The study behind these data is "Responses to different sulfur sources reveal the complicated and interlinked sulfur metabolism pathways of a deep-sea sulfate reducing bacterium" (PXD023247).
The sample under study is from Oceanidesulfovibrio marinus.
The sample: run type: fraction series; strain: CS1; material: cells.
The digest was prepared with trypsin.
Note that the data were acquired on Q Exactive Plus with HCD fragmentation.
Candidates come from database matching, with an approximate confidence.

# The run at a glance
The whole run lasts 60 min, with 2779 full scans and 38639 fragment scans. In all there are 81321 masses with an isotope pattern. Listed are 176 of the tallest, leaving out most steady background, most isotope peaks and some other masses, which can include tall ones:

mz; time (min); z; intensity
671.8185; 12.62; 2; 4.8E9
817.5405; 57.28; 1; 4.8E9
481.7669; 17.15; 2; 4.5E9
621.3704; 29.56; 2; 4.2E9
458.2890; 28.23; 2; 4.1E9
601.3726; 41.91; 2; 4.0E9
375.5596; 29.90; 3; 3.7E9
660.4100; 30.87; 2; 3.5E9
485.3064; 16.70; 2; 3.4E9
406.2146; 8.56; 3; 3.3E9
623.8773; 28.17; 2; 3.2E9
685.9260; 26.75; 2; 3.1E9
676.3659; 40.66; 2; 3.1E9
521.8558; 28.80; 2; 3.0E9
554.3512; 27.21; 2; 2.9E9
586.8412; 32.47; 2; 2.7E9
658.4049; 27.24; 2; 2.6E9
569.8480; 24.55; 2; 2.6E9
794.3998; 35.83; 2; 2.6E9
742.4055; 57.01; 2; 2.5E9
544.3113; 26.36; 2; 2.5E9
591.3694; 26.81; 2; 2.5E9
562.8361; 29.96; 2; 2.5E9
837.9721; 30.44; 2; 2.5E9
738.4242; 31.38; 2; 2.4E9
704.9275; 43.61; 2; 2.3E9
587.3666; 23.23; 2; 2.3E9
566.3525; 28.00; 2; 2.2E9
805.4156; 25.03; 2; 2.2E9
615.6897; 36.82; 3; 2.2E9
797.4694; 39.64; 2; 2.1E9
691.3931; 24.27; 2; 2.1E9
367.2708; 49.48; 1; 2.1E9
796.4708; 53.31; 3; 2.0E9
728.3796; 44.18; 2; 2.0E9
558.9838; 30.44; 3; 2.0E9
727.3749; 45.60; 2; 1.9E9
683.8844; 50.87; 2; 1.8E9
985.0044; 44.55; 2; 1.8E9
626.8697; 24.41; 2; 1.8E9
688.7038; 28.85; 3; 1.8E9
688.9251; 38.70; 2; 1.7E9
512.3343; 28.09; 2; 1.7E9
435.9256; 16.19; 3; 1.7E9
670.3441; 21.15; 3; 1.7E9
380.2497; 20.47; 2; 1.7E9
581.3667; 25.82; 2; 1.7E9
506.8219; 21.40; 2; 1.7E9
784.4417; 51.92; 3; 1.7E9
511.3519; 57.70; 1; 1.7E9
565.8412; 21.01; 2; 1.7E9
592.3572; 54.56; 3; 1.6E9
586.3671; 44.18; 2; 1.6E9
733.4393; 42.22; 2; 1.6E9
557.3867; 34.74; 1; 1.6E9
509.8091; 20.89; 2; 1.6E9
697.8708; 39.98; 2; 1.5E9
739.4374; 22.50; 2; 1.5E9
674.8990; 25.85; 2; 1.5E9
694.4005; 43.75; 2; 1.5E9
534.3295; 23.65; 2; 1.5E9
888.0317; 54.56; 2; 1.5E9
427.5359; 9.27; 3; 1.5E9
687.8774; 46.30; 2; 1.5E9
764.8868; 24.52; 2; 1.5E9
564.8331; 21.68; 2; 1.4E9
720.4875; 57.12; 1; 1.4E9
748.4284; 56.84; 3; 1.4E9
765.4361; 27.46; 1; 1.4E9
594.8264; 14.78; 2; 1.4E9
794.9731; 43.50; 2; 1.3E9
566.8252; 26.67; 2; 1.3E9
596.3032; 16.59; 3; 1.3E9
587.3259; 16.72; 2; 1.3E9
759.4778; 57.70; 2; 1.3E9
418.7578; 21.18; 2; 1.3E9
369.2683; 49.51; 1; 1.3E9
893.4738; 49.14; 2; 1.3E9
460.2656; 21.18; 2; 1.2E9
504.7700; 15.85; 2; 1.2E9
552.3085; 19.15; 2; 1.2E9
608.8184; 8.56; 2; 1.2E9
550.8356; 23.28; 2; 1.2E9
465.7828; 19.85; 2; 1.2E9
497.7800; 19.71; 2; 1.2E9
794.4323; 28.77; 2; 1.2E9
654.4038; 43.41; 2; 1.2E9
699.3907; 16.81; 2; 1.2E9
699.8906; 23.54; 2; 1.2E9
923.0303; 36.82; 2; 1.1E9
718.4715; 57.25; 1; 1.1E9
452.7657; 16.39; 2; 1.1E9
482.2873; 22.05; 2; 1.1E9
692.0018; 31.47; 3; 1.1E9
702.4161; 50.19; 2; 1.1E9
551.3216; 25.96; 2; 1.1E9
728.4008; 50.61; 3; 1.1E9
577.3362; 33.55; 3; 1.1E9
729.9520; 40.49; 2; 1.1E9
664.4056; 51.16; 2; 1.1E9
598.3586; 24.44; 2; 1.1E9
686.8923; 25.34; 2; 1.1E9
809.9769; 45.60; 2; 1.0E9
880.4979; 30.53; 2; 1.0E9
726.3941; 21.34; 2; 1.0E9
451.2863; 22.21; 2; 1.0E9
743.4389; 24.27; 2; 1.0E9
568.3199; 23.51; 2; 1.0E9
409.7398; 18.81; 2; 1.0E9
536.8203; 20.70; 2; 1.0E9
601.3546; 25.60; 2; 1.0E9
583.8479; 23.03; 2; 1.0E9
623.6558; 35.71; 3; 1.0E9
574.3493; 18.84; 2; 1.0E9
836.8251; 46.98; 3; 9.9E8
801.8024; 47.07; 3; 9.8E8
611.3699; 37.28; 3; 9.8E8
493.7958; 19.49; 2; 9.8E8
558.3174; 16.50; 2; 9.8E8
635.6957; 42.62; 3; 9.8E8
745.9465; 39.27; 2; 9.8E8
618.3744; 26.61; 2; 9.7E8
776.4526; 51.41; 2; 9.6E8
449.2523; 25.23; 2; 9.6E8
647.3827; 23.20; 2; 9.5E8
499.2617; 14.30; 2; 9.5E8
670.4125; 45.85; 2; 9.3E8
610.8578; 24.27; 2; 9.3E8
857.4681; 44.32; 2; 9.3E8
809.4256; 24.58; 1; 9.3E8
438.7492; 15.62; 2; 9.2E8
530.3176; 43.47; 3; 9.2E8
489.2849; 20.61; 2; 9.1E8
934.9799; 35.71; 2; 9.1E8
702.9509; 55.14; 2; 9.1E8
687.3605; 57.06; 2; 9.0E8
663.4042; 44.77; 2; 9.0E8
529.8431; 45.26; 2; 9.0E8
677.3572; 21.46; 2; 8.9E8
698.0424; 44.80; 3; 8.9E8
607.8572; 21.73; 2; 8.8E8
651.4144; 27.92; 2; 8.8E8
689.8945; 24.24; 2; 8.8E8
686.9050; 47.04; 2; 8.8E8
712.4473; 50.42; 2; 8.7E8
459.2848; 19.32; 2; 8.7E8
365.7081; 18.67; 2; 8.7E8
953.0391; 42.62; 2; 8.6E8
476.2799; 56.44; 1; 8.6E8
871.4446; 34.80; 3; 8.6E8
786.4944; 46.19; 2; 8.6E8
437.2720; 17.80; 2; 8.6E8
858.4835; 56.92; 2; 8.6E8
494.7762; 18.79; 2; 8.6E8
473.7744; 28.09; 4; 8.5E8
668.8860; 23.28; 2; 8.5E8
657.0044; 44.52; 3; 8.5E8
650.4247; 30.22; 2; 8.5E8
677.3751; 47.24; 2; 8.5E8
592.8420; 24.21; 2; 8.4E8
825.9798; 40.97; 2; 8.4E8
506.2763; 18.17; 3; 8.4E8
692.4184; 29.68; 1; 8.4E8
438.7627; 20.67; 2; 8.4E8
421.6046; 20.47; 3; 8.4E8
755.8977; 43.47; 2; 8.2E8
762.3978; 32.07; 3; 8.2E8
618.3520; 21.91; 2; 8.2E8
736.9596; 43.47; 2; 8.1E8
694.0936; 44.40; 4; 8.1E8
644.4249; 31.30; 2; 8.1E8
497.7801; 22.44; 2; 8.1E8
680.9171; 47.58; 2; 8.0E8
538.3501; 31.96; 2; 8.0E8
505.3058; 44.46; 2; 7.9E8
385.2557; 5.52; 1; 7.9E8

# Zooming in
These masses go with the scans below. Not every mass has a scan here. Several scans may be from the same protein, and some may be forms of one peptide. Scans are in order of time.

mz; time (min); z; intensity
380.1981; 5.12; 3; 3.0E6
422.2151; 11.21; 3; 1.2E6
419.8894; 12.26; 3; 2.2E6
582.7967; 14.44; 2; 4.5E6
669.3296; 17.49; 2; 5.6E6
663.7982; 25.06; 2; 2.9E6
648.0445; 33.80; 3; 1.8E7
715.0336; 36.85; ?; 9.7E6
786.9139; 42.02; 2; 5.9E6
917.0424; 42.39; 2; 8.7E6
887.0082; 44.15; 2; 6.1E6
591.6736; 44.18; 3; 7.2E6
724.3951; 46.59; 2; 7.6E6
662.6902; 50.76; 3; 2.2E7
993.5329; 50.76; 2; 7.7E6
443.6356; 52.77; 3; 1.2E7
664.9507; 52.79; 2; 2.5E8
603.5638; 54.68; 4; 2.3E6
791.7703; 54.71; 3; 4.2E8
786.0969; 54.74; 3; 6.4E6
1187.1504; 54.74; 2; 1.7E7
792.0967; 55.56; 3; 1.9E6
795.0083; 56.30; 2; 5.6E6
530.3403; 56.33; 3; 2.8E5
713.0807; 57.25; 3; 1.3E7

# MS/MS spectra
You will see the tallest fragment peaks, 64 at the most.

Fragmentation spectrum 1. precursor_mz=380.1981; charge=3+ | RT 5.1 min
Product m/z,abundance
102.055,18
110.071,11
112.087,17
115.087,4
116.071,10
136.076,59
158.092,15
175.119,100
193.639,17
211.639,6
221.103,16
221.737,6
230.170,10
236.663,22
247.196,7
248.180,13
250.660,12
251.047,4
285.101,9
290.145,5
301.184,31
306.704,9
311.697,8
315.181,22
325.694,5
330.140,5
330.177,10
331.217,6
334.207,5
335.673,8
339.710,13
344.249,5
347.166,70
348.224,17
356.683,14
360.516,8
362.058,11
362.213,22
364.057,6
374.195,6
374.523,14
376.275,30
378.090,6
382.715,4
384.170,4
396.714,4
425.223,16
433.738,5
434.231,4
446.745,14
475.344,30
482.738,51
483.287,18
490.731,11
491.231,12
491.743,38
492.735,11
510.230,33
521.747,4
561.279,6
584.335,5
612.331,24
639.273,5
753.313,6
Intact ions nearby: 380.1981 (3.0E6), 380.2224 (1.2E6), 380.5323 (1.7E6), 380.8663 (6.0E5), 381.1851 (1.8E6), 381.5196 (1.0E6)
Fragment ions:
y1 +R 175.119
y2 +D 290.145
y3 +G 347.166
y4 +Y 510.230
y5 +E 639.273
y6 +N 753.313
b1++ +(+229.16)-R 193.639
b2++ +N 250.660
b3++ +E 315.181
b4++ +Y 396.714
b5++ +G 425.223
b6++ +D 482.738
y1-NH3 158.092
y3-NH3 330.140
b2-NH3 483.287
b3-NH3 612.331
precursor-H2O+++ 374.195
precursor-NH3+++ 374.523
E immonium 102.055
R-NH3 immonium 112.087
Y immonium 136.076
whole tag 230.170
Top hit: (+229.16)-RNEYGDR
P(correct): 0.99

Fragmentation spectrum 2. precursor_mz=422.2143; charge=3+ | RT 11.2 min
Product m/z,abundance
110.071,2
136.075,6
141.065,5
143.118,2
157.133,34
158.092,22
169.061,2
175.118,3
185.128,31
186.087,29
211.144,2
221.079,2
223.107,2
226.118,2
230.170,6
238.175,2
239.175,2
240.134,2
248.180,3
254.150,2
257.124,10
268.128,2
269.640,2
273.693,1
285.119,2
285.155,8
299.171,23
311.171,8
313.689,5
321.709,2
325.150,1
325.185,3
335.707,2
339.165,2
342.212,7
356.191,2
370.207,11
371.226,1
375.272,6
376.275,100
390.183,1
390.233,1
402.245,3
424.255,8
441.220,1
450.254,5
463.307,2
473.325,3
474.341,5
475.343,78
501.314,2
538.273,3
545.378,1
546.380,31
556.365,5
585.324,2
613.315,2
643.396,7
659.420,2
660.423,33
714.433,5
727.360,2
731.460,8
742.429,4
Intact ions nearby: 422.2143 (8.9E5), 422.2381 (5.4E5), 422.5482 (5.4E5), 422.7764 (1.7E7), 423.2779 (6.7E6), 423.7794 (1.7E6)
Fragment ions:
y1 +R 175.118
y3 +EH 441.220
y4 +P 538.273
y4++ 269.640
b2 +(+229.16)-YG 450.254
b3 +Y 613.315
b4 +N 727.360
y1-NH3 158.092
a3 585.324
H immonium 110.071
Y immonium 136.075
whole tag 230.170
Top hit: (+229.16)-YGYNPEHR
P(correct): 0.90

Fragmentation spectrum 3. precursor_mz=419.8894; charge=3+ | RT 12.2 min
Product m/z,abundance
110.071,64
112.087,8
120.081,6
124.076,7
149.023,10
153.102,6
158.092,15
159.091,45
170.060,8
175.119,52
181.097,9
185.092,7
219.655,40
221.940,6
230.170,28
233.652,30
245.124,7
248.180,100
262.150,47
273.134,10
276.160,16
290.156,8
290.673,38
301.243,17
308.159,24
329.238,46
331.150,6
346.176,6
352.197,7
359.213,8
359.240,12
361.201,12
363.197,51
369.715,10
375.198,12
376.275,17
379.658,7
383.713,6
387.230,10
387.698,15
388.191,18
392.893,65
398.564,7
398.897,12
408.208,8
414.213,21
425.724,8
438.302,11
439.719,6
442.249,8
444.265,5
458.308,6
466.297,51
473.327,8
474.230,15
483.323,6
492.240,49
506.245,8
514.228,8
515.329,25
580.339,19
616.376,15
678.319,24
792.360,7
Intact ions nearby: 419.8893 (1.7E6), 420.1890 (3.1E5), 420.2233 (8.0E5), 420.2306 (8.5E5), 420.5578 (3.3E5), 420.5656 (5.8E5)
Fragment ions:
y1 +R 175.119
y2 +S 262.150
y3 +T 363.197
y4 +E 492.240
y5 +W 678.319
y6 +N 792.360
b1 +(+229.16)-V 329.238
b2 +H 466.297
b2++ 233.652
b3 +N 580.339
b3++ 290.673
b4++ +W 383.713
y1-NH3 158.092
y2-NH3 245.124
y4-H2O 474.230
y5-NH3++ 331.150
b4-NH3++ 375.198
b5-NH3++ 439.719
a1 301.243
a2 438.302
precursor-NH3+++ 414.213
H immonium 110.071
R-NH3 immonium 112.087
W immonium 159.091
whole tag 230.170
Top hit: (+229.16)-VHNWETSR
P(correct): 0.99
Likely co-fragmented peptide: (+229.16)-EM(+15.99)HTGVAIR, 3+, precursor 420.23. Ions: y3 359.240, y4 458.308, b2 506.245, y5 515.329, y6 616.376

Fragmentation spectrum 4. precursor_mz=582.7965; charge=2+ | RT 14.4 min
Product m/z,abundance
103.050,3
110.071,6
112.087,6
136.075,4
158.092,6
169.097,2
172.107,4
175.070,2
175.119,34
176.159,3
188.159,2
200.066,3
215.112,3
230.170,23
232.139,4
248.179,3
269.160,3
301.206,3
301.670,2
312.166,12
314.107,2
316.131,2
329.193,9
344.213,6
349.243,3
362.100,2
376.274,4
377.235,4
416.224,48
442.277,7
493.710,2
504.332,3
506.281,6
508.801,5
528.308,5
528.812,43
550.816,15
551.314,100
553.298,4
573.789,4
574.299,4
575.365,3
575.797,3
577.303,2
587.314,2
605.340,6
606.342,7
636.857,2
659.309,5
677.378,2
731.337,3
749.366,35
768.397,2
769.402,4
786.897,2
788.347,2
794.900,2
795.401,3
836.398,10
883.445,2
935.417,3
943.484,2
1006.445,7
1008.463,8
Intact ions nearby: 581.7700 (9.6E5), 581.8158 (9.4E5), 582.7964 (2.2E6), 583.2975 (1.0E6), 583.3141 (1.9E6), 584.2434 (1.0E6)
Fragment ions:
y1 +R 175.119
y2 +G 232.139
y3 +P 329.193
y4 +S 416.224
y6 +QD 659.309
y7 +E 788.347
b1 +(+229.16)-F 377.235
b2 +E 506.281
b4 +QD 749.366
b5 +S 836.398
y1-NH3 158.092
y2-NH3 215.112
y3-NH3 312.166
a1 349.243
a3 606.342
precursor-H2O++ 573.789
R-NH3 immonium 112.087
whole tag 230.170
Top hit: (+229.16)-FEQDSPGR
P(correct): 0.99

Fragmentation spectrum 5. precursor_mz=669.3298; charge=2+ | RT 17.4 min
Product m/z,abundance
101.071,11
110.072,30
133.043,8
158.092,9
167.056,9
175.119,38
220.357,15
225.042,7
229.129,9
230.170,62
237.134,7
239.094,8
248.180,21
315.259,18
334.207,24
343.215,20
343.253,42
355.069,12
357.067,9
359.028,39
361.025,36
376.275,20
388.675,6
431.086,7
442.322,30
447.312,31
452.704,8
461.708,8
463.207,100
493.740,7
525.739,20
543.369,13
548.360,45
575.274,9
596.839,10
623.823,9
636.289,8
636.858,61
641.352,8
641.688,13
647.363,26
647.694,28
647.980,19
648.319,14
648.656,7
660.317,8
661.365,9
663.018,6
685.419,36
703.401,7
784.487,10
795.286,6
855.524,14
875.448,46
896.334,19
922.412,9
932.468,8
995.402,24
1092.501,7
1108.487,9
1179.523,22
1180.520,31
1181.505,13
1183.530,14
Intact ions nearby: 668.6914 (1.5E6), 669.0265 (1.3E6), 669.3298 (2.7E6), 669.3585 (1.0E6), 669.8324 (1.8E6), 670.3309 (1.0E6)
Fragment ions:
y1 +R 175.119
y4 +GC(+57.02)A 463.207
y7 +C(+57.02)GD 795.286
y8 +T 896.334
y9 +V 995.402
b1 +(+229.16)-L 343.253
b2 +V 442.322
b3 +T 543.369
b4 +C(+57.02) 703.401
b6 +GD 875.448
b7 +G 932.468
b8 +C(+57.02) 1092.501
y1-NH3 158.092
y2-NH3 229.129
a1 315.259
precursor-H2O++ 660.317
C(cam) immonium 133.043
whole tag 230.170
Top hit: (+229.16)-LVTC(+57.02)GDGC(+57.02)AR
P(correct): 0.99
Likely co-fragmented peptide: (+229.16)-DGSM(+15.99)TGQQVAVHTAK(+229.16), 3+, precursor 668.69. Ions: y1 376.275, y2 447.312, y3 548.360, b4 636.289, y4 685.419, y5 784.487, y6 855.524, b7 922.412

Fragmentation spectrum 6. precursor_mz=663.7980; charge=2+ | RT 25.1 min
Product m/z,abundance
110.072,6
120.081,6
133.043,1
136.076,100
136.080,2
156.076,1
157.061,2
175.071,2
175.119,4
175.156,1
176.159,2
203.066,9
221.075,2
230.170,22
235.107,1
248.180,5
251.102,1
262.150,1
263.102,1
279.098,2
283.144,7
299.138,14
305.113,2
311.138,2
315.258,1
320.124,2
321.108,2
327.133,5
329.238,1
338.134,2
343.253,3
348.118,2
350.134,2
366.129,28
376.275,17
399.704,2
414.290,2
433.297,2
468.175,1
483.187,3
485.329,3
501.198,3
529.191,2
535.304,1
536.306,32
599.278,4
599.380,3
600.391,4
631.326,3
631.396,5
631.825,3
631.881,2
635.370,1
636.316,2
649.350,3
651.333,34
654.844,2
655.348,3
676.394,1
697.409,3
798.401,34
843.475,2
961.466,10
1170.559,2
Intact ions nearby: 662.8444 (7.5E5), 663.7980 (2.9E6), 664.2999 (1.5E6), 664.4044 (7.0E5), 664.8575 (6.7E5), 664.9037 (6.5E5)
Fragment ions:
y1 +K(+229.16) 376.275
y2 +C(+57.02) 536.306
y3 +D 651.333
y4 +F 798.401
y4++ 399.704
y5 +Y 961.466
b2 +SD 203.066
b3 +Y 366.129
b4 +Y 529.191
b3-H2O 348.118
a2 175.071
a3 338.134
a4 501.198
internal FD-CO 235.107
internal DY-CO 251.102
internal FD 263.102
internal DY 279.098
internal YF-CO 283.144
internal YY-CO 299.138
internal YF 311.138
internal YY 327.133
F immonium 120.081
C(cam) immonium 133.043
Y immonium 136.076
whole tag 230.170
Top hit: SDYYFDC(+57.02)K(+229.16)
P(correct): 0.99

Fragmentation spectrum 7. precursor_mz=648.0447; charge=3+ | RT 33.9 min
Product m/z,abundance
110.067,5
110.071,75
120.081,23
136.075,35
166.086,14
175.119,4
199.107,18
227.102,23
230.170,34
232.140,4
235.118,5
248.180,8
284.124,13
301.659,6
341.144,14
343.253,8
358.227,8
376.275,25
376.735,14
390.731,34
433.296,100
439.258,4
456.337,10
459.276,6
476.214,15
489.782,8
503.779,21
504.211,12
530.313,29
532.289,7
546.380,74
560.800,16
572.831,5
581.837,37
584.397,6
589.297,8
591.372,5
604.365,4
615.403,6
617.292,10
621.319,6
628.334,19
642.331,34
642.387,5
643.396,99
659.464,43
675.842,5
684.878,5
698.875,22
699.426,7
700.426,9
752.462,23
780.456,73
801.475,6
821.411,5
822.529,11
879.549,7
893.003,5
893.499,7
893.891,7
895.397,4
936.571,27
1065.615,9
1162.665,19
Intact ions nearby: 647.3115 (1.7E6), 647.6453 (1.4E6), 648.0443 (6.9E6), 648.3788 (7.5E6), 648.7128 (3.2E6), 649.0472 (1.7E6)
Fragment ions:
y1 +K(+229.16) 376.275
y2 +G 433.296
y3 +L 546.380
y4 +L 659.464
y5 +Y 822.529
y6 +G 879.549
y7 +G 936.571
y8 +E 1065.615
y9 +P 1162.665
y9++ 581.837
b1 +(+229.16)-Q 358.227
b2 +T 459.276
b3 +A 530.313
b4 +L 643.396
b5 +H 780.456
b5++ 390.731
b6++ +P 439.258
b7++ +E 503.779
b8++ +G 532.289
b9++ +G 560.800
b10++ +Y 642.331
b11++ +L 698.875
y9-H2O++ 572.831
a4 615.403
a5 752.462
internal PE-CO 199.107
internal PE 227.102
internal HP 235.118
internal PEG 284.124
internal PEGG 341.144
internal PEGGY 504.211
internal PEGGYL 617.292
H immonium 110.071
Y immonium 136.075
whole tag 230.170
Top hit: (+229.16)-QTALHPEGGYLLGK(+229.16)
P(correct): 0.99

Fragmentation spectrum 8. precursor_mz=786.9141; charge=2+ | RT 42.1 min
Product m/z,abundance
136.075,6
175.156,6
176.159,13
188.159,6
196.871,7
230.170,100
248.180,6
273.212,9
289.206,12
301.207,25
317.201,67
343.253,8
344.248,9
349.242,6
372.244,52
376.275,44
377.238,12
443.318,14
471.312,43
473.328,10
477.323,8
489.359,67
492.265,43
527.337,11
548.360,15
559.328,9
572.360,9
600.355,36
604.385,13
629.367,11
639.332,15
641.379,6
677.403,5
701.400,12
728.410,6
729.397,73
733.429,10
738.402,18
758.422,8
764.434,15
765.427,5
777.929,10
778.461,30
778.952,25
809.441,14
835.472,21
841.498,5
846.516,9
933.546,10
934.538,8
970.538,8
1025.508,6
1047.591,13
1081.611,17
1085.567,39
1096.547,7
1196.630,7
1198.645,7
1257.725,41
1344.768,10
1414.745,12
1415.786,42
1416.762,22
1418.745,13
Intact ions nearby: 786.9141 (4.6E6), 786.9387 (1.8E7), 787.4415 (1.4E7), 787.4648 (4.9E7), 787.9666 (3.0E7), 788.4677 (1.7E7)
Fragment ions: no assignments
Top hit: unknown

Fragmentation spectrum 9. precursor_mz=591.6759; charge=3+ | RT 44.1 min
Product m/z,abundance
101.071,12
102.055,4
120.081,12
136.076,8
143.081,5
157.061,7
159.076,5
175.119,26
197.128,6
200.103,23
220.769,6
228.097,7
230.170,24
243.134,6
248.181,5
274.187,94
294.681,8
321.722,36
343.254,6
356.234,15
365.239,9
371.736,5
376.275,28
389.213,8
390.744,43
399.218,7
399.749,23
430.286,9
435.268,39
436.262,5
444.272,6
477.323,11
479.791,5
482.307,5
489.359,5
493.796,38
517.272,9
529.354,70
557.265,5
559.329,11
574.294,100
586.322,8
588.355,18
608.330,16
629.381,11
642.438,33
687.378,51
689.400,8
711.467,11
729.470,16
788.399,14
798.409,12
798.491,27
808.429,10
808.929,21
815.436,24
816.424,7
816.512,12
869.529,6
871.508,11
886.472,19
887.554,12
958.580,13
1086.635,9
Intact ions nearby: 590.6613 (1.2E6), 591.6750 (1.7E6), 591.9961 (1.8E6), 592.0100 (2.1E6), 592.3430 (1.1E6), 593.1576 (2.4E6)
Fragment ions:
y1 +R 175.119
y2 +V 274.187
y3 +D 389.213
y4 +Q 517.272
y5 +G 574.294
y6 +I 687.378
y7 +Q 815.436
y8 +A 886.472
b1 +(+229.16)-L 343.254
b2 +S 430.286
b3 +V 529.354
b4 +I 642.438
b5 +S 729.470
b8 +SAA 958.580
b9 +Q 1086.635
y5-NH3 557.265
y7-NH3 798.409
y7-H2O++ 399.218
b5-H2O 711.467
b6-H2O 798.491
b7-H2O 869.529
internal AA 143.081
internal SA 159.076
internal AQ 200.103
Q immonium 101.071
whole tag 230.170
Top hit: (+229.16)-LSVISSAAQIGQDVR
P(correct): 0.99

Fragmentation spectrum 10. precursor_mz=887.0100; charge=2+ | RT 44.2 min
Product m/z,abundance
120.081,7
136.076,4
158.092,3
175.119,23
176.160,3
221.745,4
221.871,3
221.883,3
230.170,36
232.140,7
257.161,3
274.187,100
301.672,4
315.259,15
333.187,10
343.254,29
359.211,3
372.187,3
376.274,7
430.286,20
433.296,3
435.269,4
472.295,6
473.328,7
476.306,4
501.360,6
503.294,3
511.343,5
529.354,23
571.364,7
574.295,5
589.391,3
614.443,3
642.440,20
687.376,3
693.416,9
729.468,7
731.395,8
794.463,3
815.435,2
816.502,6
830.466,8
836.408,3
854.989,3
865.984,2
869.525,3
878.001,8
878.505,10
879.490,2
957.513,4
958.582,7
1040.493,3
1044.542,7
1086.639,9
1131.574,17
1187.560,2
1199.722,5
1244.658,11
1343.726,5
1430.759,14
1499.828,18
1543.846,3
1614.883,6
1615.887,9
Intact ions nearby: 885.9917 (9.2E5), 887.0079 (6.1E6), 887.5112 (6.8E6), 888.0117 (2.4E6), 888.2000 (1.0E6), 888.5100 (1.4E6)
Same neutral mass as scan 9, in a different charge state and at about the same time. Recurring here: that scan's b5, b8, b9, y1, y2, y5, y6 and y7.
Fragment ions:
y1 +R 175.119
y2 +V 274.187
y5 +GQD 574.295
y6 +I 687.376
y7 +Q 815.435
y9 +AA 957.513
y10 +S 1044.542
y11 +S 1131.574
y12 +I 1244.658
y13 +V 1343.726
y14 +S 1430.759
b1 +(+229.16)-L 343.254
b2 +S 430.286
b3 +V 529.354
b4 +I 642.440
b5 +S 729.468
b6 +S 816.502
b8 +AA 958.582
b9 +Q 1086.639
b10 +I 1199.722
b13 +GQD 1499.828
y1-NH3 158.092
y2-NH3 257.161
y3-NH3 372.187
b3-H2O 511.343
b7-H2O 869.525
a1 315.259
a3 501.360
a4 614.443
precursor-H2O++ 878.001
whole tag 230.170
precursor-H2O++ M+1 878.505
Top hit: (+229.16)-LSVISSAAQIGQDVR
P(correct): 0.99

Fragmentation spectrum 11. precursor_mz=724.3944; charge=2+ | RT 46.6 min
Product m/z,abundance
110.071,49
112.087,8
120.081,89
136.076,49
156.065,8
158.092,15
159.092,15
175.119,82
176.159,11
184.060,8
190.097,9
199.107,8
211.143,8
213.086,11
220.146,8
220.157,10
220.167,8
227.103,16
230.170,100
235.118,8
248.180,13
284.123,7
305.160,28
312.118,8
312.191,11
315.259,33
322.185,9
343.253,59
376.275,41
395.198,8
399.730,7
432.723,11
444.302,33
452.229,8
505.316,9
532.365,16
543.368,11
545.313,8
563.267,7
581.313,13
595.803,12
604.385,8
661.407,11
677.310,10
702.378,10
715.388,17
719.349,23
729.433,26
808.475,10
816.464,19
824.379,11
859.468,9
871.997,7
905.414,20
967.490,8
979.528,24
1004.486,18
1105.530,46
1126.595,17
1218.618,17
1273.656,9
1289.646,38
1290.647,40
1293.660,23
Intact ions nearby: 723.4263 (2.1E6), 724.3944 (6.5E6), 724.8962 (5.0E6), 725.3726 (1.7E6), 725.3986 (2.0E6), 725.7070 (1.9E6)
Fragment ions:
y1 +R 175.119
y2 +F 322.185
y5 +SYF 719.349
y7 +GE 905.414
y8 +V 1004.486
y9 +T 1105.530
b1 +(+229.16)-L 343.253
b2 +T 444.302
b3 +V 543.368
b5 +GE 729.433
b6 +S 816.464
b7 +Y 979.528
b8 +F 1126.595
b9 +F 1273.656
y1-NH3 158.092
y2-NH3 305.160
y3-NH3 452.229
a1 315.259
precursor-H2O++ 715.388
R-NH3 immonium 112.087
F immonium 120.081
Y immonium 136.076
whole tag 230.170
Top hit: (+229.16)-LTVGESYFFR
P(correct): 0.99

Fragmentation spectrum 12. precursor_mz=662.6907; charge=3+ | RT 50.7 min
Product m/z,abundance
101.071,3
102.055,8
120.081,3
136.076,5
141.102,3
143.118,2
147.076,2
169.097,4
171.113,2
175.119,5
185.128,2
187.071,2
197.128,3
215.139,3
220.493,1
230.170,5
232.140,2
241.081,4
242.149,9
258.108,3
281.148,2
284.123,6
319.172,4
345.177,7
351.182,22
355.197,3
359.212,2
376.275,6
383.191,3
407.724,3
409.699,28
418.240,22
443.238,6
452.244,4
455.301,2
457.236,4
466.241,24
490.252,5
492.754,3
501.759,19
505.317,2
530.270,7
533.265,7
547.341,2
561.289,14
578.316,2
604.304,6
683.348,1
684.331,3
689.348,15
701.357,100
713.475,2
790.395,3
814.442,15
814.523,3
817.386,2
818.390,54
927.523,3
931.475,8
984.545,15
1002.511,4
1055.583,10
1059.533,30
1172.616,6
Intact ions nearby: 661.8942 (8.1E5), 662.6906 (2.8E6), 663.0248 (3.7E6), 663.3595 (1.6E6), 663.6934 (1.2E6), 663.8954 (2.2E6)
Fragment ions:
y1 +R 175.119
y2 +G 232.140
y3 +S 319.172
y4 +V 418.240
y5 +D 533.265
y6 +A 604.304
y7 +P 701.357
y7++ 351.182
y8 +L 814.442
y8++ 407.724
y9 +L 927.523
y10 +G 984.545
y11 +A 1055.583
b1 +(+229.16)-E 359.212
b2 +M 490.252
b3 +A 561.289
b4 +Q 689.348
b5 +E 818.390
b6 +I 931.475
b7 +A 1002.511
b8 +G 1059.533
b9 +L 1172.616
y7-H2O 683.348
y7-NH3 684.331
a5 790.395
internal PA-CO 141.102
internal GL-CO 143.118
internal PA 169.097
internal GL 171.113
internal IA 185.128
internal AD 187.071
internal IAG 242.149
internal QE 258.108
internal PAD 284.123
internal PADV 383.191
Q immonium 101.071
E immonium 102.055
whole tag 230.170
Top hit: (+229.16)-EMAQEIAGLLPADVSGR
P(correct): 0.99

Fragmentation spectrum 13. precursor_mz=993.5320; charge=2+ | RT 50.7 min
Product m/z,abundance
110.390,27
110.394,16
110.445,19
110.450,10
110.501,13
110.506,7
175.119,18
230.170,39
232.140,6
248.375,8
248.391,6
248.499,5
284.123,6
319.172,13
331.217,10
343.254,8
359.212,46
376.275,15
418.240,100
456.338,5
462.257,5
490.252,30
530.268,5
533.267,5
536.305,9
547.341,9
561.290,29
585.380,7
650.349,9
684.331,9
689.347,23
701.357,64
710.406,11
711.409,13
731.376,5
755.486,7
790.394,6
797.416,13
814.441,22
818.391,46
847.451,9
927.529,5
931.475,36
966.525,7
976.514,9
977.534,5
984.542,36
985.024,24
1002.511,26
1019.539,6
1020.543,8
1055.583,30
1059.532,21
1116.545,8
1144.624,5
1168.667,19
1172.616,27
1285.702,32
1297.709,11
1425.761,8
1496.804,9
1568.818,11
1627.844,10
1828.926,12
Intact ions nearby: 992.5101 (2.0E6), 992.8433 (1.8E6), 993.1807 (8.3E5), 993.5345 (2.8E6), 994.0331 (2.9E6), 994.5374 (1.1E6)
Same neutral mass as scan 12, in a different charge state and at about the same time. Shared peaks include scan 12's y3, y4, y5, y7, y8, y9, y10 and y11.
Fragment ions:
y1 +R 175.119
y2 +G 232.140
y3 +S 319.172
y4 +V 418.240
y5 +D 533.267
y7 +PA 701.357
y8 +L 814.441
y9 +L 927.529
y10 +G 984.542
y11 +A 1055.583
y12 +I 1168.667
y13 +E 1297.709
y14 +Q 1425.761
y15 +A 1496.804
y16 +M 1627.844
b1 +(+229.16)-E 359.212
b2 +M 490.252
b3 +A 561.290
b4 +Q 689.347
b5 +E 818.391
b6 +I 931.475
b7 +A 1002.511
b8 +G 1059.532
b9 +L 1172.616
b10 +L 1285.702
b13 +PAD 1568.818
y7-NH3 684.331
y8-NH3 797.416
a1 331.217
a2 462.257
a5 790.394
a9 1144.624
precursor-NH3++ 985.024
internal PAD 284.123
whole tag 230.170
Top hit: (+229.16)-EMAQEIAGLLPADVSGR
P(correct): 0.99

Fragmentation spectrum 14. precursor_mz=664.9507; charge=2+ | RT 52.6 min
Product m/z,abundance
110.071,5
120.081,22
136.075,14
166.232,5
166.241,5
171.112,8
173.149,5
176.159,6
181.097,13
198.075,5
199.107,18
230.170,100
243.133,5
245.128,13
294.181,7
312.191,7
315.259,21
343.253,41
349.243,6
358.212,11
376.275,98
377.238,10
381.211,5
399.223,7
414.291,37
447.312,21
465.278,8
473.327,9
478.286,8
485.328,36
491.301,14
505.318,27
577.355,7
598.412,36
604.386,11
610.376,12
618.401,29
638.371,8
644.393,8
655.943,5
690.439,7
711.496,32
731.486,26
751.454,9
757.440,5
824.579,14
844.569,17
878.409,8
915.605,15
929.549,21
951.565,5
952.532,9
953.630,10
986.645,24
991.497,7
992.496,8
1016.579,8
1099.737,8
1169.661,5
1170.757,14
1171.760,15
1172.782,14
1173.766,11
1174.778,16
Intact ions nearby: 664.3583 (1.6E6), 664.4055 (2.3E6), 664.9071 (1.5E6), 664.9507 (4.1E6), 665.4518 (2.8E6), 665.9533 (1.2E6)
Fragment ions:
y1 +K(+229.16) 376.275
y2 +E 505.318
y3 +I 618.401
y4 +L 731.486
y5 +L 844.569
y6 +A 915.605
y7 +A 986.645
b1 +(+229.16)-L 343.253
b2 +A 414.291
b3 +A 485.328
b4 +L 598.412
b5 +L 711.496
b6 +I 824.579
b7 +E 953.630
a1 315.259
precursor-H2O++ 655.943
internal IE 243.133
whole tag 230.170
Top hit: (+229.16)-LAALLIEK(+229.16)
P(correct): 0.99
Likely co-fragmented peptide: (+229.16)-FTVLFDK(+229.16), 2+, precursor 664.41. Ions: b2 478.286, y2 491.301, b3 577.355, y3 638.371, b4 690.439, y4 751.454, y6 951.565, b6 952.532

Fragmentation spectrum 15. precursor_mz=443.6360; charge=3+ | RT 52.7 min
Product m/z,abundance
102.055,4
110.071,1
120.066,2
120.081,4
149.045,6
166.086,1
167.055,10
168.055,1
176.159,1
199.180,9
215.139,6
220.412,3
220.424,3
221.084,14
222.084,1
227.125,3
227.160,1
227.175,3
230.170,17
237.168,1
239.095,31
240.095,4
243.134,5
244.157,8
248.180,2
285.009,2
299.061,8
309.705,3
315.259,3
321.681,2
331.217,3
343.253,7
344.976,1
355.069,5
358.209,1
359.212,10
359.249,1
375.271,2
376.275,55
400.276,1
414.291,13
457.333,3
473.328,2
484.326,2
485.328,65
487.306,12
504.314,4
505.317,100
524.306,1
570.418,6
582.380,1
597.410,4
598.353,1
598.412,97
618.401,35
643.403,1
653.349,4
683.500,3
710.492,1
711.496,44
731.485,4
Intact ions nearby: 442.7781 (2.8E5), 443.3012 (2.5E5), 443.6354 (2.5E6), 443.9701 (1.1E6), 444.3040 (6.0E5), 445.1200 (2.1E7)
Same neutral mass as scan 14, in a different charge state and at about the same time. The peaks in common include scan 14's b2, b3, b4, b5, y1, y2, y3 and y4.
Fragment ions:
y1 +K(+229.16) 376.275
y2 +E 505.317
y3 +I 618.401
y3++ 309.705
y4 +L 731.485
b1 +(+229.16)-L 343.253
b2 +A 414.291
b3 +A 485.328
b4 +L 598.412
b5 +L 711.496
y1-NH3 359.249
y2-H2O 487.306
y2-H2O++ 244.157
a1 315.259
a3 457.333
a4 570.418
a5 683.500
internal LL-CO 199.180
internal IE-CO 215.139
internal LL 227.175
internal IE 243.134
E immonium 102.055
whole tag 230.170
Top hit: (+229.16)-LAALLIEK(+229.16)
P(correct): 0.99

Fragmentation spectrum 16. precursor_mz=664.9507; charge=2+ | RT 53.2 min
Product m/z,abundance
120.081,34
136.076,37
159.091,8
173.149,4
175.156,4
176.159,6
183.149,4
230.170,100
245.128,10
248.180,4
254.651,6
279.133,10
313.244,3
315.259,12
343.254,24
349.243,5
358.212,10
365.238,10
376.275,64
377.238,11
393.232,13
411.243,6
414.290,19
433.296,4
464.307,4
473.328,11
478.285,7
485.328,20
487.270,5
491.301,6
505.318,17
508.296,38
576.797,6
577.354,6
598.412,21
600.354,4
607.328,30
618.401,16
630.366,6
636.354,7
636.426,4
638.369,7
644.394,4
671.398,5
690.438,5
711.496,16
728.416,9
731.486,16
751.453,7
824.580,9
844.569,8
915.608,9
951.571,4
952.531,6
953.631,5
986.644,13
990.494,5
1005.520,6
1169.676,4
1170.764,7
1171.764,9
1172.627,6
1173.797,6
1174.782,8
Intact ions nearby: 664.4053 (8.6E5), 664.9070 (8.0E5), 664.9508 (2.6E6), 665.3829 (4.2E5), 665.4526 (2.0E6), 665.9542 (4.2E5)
The same precursor as scan 14. The peaks in common include scan 14's b7, y1, y2, y3, y4, y5, y6 and y7.
Fragment ions:
y1 +K(+229.16) 376.275
y2 +E 505.318
y3 +I 618.401
y4 +L 731.486
y5 +L 844.569
y6 +A 915.608
y7 +A 986.644
b1 +(+229.16)-L 343.254
b2 +A 414.290
b3 +A 485.328
b4 +L 598.412
b5 +L 711.496
b6 +I 824.580
b7 +E 953.631
a1 315.259
whole tag 230.170
Top hit: (+229.16)-LAALLIEK(+229.16)
P(correct): 0.99
Likely co-fragmented peptide: (+229.16)-FTVLFDK(+229.16), 2+, precursor 664.41. Ions: b2 478.285, y2 491.301, b3 577.354, y3 638.369, b4 690.438, y4 751.453, y6 951.571, b6 952.531

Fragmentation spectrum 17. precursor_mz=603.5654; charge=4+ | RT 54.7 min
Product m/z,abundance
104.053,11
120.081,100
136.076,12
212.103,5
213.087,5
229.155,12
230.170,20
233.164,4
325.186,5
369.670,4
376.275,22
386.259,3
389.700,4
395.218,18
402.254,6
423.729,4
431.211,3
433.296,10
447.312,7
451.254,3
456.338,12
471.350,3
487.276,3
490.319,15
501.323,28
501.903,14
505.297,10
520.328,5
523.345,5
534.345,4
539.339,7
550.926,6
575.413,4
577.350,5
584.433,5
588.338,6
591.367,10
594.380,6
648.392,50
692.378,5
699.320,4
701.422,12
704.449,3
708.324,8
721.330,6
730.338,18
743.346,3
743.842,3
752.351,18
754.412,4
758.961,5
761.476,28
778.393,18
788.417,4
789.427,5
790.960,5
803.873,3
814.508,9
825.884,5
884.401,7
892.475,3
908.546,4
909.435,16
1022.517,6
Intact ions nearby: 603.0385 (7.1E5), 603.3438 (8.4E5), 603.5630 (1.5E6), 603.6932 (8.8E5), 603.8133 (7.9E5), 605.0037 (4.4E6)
Fragment ions:
y1 +K(+229.16) 376.275
y2 +Y 539.339
y11++ 752.351
y12++ +F 825.884
b2 +(+229.16)-AT 402.254
b3 +V 501.323
b4 +F 648.392
b5 +I 761.476
b6 +F 908.546
y11-H2O++ 743.346
y11-NH3++ 743.842
F immonium 120.081
Y immonium 136.076
whole tag 230.170
Top hit: (+229.16)-ATVFIFPDLNTGNNTYK(+229.16) and a calcium ion in place of two protons (+37.947 Da), position not fixed by the fragments
P(correct): 0.40

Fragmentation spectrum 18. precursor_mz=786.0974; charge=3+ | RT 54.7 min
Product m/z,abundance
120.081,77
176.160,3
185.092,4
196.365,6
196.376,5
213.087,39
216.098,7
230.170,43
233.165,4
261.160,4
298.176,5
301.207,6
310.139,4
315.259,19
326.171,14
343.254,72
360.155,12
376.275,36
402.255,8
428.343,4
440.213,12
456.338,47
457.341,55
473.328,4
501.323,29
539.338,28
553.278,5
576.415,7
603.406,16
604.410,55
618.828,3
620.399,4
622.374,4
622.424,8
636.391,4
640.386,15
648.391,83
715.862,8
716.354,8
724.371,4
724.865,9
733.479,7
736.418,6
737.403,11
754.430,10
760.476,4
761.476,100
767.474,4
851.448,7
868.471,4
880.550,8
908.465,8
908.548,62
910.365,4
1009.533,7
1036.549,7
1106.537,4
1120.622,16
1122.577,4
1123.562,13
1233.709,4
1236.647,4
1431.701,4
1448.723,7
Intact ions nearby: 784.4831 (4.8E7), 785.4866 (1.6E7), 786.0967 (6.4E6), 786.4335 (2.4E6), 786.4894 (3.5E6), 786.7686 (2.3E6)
Fragment ions: no assignments
Top hit: no confident match

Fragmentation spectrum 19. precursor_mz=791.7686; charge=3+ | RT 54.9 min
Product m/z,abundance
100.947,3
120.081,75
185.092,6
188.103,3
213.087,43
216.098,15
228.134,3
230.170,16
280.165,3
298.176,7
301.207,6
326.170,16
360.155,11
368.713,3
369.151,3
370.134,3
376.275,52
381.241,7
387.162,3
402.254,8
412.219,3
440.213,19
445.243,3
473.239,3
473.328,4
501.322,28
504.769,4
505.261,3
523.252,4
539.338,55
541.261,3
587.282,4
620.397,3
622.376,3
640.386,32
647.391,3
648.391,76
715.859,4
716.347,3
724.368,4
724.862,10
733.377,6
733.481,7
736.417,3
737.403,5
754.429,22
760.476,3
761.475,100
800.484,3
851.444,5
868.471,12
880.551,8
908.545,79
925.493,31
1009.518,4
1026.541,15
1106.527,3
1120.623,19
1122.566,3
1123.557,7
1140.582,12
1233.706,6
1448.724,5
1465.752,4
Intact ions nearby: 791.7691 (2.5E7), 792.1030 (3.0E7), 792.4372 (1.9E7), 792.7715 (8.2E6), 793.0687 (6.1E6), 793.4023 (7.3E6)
Fragment ions:
y1 +K(+229.16) 376.275
y2 +Y 539.338
y3 +T 640.386
y4 +N 754.429
y5 +N 868.471
y6 +G 925.493
y7 +T 1026.541
y8 +N 1140.582
y11 +PDL 1465.752
y11++ 733.377
b1 +(+229.16)-A 301.207
b2 +T 402.254
b3 +V 501.322
b4 +F 648.391
b5 +I 761.475
b6 +F 908.545
b8 +PD 1120.623
b9 +L 1233.706
y3-H2O 622.376
y4-H2O 736.417
y4-NH3 737.403
y4-H2O++ 368.713
y5-NH3 851.444
y7-NH3 1009.518
y7-H2O++ 504.769
y7-NH3++ 505.261
y8-H2O 1122.566
y8-NH3 1123.557
y11-NH3 1448.724
y11-H2O++ 724.368
y11-NH3++ 724.862
a3 473.328
a4 620.397
a5 733.481
a6 880.551
internal PD-CO 185.092
internal NT-CO 188.103
internal PD 213.087
internal NT 216.098
internal LN 228.134
internal PDL 326.170
internal FPD 360.155
internal NTGN 387.162
internal PDLN 440.213
internal IFPD 473.239
internal PDLNT 541.261
F immonium 120.081
whole tag 230.170
Top hit: (+229.16)-ATVFIFPDLNTGNNTYK(+229.16)
P(correct): 0.99

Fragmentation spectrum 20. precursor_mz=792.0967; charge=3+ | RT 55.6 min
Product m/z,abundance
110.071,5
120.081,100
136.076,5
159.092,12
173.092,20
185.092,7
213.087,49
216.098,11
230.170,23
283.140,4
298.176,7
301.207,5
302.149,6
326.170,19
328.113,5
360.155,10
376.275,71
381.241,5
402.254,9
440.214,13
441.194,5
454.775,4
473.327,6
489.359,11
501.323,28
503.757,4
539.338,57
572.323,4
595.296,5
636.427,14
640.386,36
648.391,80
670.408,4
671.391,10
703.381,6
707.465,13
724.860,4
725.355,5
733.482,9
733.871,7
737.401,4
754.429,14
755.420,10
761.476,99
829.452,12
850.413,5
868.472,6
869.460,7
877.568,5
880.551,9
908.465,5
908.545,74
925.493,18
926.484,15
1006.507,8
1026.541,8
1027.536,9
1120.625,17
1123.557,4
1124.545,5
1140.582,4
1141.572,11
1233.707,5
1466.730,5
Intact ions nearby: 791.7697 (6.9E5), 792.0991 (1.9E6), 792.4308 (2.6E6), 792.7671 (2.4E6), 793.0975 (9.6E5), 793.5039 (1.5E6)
Relative to scan 19, the neutral mass is about 0.98 Da heavier. The peaks in common include that scan's b9, y1, y2, y3, y4, y5, y6 and y7. Shifted by that mass, divided by the ion's charge: that scan's y8 to 1141.572, y11 to 1466.730, y11++ to 733.871.
Fragment ions:
y1 +K(+229.16) 376.275
y2 +Y 539.338
y3 +T 640.386
y4 +N 754.429
y5 +N 868.472
y6 +G 925.493
y7 +T 1026.541
y8 +N(+0.98) 1141.572
y11 +PDL 1466.730
y11++ 733.871
b1 +(+229.16)-A 301.207
b2 +T 402.254
b3 +V 501.323
b4 +F 648.391
b5 +I 761.476
b6 +F 908.545
b8 +PD 1120.625
b9 +L 1233.707
y4-NH3 737.401
y6-NH3 908.465
y8-H2O 1123.557
y8-NH3 1124.545
y11-H2O++ 724.860
y11-NH3++ 725.355
a3 473.327
a5 733.482
a6 880.551
internal PD-CO 185.092
internal PD 213.087
internal NT 216.098
internal PDL 326.170
internal FPD 360.155
internal PDLN(+0.98) 441.194
F immonium 120.081
Y immonium 136.076
whole tag 230.170
y7 M+1 1027.536
Top hit: (+229.16)-ATVFIFPDLN(+0.98)TGNNTYK(+229.16)
P(correct): 0.85
Other candidates: (+229.16)-ATVFIFPDLNTGN(+0.98)NTYK(+229.16) (prob. 0.10)
Too few site-determining ions to place the modification firmly.

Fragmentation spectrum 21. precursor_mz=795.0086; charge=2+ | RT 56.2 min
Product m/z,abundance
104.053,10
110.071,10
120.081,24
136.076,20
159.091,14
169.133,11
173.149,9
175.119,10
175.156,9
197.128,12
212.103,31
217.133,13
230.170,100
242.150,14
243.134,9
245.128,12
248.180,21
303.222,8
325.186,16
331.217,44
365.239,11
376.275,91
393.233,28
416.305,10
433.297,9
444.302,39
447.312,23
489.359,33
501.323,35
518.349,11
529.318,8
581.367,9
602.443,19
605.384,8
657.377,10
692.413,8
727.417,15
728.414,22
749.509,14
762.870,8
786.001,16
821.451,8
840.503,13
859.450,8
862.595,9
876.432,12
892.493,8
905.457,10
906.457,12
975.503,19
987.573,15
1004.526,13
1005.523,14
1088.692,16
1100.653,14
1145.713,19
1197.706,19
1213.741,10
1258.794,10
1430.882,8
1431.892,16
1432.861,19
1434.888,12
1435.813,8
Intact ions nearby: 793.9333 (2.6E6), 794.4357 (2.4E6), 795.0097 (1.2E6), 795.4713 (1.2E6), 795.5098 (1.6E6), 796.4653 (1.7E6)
Fragment ions:
y1 +K(+229.16) 376.275
y2 +I 489.359
y3 +I 602.443
y4 +F 749.509
y5 +L 862.595
y7 +PE 1088.692
y8 +G 1145.713
y9 +L 1258.794
b1 +(+229.16)-T 331.217
b2 +L 444.302
b3 +G 501.323
b5 +PE 727.417
b6 +L 840.503
b7 +F 987.573
b8 +I 1100.653
b9 +I 1213.741
a1 303.222
a2 416.305
precursor-H2O++ 786.001
internal EL 243.134
F immonium 120.081
whole tag 230.170
Top hit: (+229.16)-TLGPELFIIK(+229.16)
P(correct): 0.99

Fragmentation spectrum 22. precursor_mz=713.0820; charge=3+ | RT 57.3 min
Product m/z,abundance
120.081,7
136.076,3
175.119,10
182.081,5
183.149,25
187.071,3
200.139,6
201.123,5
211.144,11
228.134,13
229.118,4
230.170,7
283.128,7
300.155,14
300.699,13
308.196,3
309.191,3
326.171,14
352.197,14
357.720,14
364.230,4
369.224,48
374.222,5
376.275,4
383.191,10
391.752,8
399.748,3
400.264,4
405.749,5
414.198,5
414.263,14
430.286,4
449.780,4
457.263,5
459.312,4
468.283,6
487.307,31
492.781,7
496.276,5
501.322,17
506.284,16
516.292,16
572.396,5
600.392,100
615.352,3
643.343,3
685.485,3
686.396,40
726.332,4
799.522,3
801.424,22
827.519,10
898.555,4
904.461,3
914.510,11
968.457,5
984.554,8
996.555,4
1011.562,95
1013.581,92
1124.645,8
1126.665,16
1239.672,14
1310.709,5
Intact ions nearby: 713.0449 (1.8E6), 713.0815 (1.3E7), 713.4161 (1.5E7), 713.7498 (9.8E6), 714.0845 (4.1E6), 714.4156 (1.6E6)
Fragment ions:
y1 +R 175.119
y3 +PP 369.224
y4 +F 516.292
y6 +GL 686.396
y7 +D 801.424
y8 +L 914.510
y9 +P 1011.562
y9++ 506.284
y10 +I 1124.645
y11 +D 1239.672
y12 +A 1310.709
b2 +(+229.16)-GS 374.222
b3 +I 487.307
b4 +L 600.392
b6 +NI 827.519
b7 +A 898.555
b8 +D 1013.581
b9 +I 1126.665
y3-NH3 352.197
b8-NH3 996.555
a3 459.312
a4 572.396
a6 799.522
internal IP-CO 183.149
internal AD 187.071
internal LN-CO 200.139
internal SI 201.123
internal IP 211.144
internal LN 228.134
internal DI 229.118
internal IAD 300.155
internal DIP 326.171
internal PLDG 383.191
internal NIAD 414.198
internal PLDGL 496.276
internal PLDGLF 643.343
F immonium 120.081
whole tag 230.170
Top hit: (+229.16)-GSILNIADIPLDGLFPPR
P(correct): 0.99

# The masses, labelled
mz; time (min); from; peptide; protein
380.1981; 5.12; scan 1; (+229.16)-RNEYGDR; Methyltransferase domain-containing protein (A0ABX6NC21)
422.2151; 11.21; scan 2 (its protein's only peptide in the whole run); (+229.16)-YGYNPEHR; ABC transporter ATP-binding protein (A0A6P1ZGQ5) (rests on one peptide)
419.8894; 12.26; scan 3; (+229.16)-VHNWETSR; trpF
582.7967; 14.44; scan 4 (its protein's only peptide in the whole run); (+229.16)-FEQDSPGR; MarR family transcriptional regulator (A0A6P1ZH21) (rests on one peptide)
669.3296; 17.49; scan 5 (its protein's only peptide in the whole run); (+229.16)-LVTC(+57.02)GDGC(+57.02)AR; Glycosyltransferase family 4 protein (A0ABX6NBI4) (rests on one peptide)
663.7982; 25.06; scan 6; SDYYFDC(+57.02)K(+229.16); pyrE
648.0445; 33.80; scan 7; (+229.16)-QTALHPEGGYLLGK(+229.16); pyrE
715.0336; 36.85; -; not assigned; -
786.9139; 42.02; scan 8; not assigned; -
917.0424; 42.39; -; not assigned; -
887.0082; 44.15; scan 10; (+229.16)-LSVISSAAQIGQDVR; Methyltransferase domain-containing protein (A0ABX6NC21)
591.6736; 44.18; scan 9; (+229.16)-LSVISSAAQIGQDVR; Methyltransferase domain-containing protein (A0ABX6NC21)
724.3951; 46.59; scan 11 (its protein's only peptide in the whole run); (+229.16)-LTVGESYFFR; Tetratricopeptide repeat protein (A0ABX6NGB3) (rests on one peptide)
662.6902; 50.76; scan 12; (+229.16)-EMAQEIAGLLPADVSGR; Uncharacterized protein (A0ABX6NHF5)
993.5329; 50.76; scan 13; (+229.16)-EMAQEIAGLLPADVSGR; Uncharacterized protein (A0ABX6NHF5)
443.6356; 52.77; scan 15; (+229.16)-LAALLIEK(+229.16); pyrE
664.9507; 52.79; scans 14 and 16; (+229.16)-LAALLIEK(+229.16); pyrE
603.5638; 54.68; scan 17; (+229.16)-ATVFIFPDLNTGNNTYK(+229.16) with a calcium ion in place of two protons (+37.947 Da) (unlocalised) (only a guess); Phosphate acetyltransferase (A0ABX6NIH9), if the peptide is right
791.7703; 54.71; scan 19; (+229.16)-ATVFIFPDLNTGNNTYK(+229.16); Phosphate acetyltransferase (A0ABX6NIH9)
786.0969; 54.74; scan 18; not assigned; -
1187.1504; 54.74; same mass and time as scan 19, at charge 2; (+229.16)-ATVFIFPDLNTGNNTYK(+229.16); Phosphate acetyltransferase (A0ABX6NIH9)
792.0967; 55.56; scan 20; (+229.16)-ATVFIFPDLN(+0.98)TGNNTYK(+229.16) (site uncertain); Phosphate acetyltransferase (A0ABX6NIH9)
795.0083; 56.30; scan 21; (+229.16)-TLGPELFIIK(+229.16); trpF
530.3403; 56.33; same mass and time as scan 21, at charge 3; (+229.16)-TLGPELFIIK(+229.16); trpF
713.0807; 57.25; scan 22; (+229.16)-GSILNIADIPLDGLFPPR; Uncharacterized protein (A0ABX6NHF5)

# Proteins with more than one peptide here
- Scans 1, 9 and 10: 2 peptides of Methyltransferase domain-containing protein (E8L03_01240, A0ABX6NC21). These scans cover residues 3-17 and 264-270 of its 391 residues.
- Scans 3 and 21: 2 peptides of N-(5'-phosphoribosyl)anthranilate isomerase (trpF, A0ABX6NEM7). These scans cover residues 102-111 and 155-162 of its 240 residues.
- Scans 6, 7, 14, 15 and 16: 3 peptides of Orotate phosphoribosyltransferase (pyrE, A0A6P1ZJH1). These scans cover residues 13-20 and 35-56 of its 201 residues.
- Scans 12, 13 and 22: 2 peptides of Uncharacterized protein (E8L03_11295, A0ABX6NHF5). These scans cover residues 71-87 and 110-127 of its 134 residues.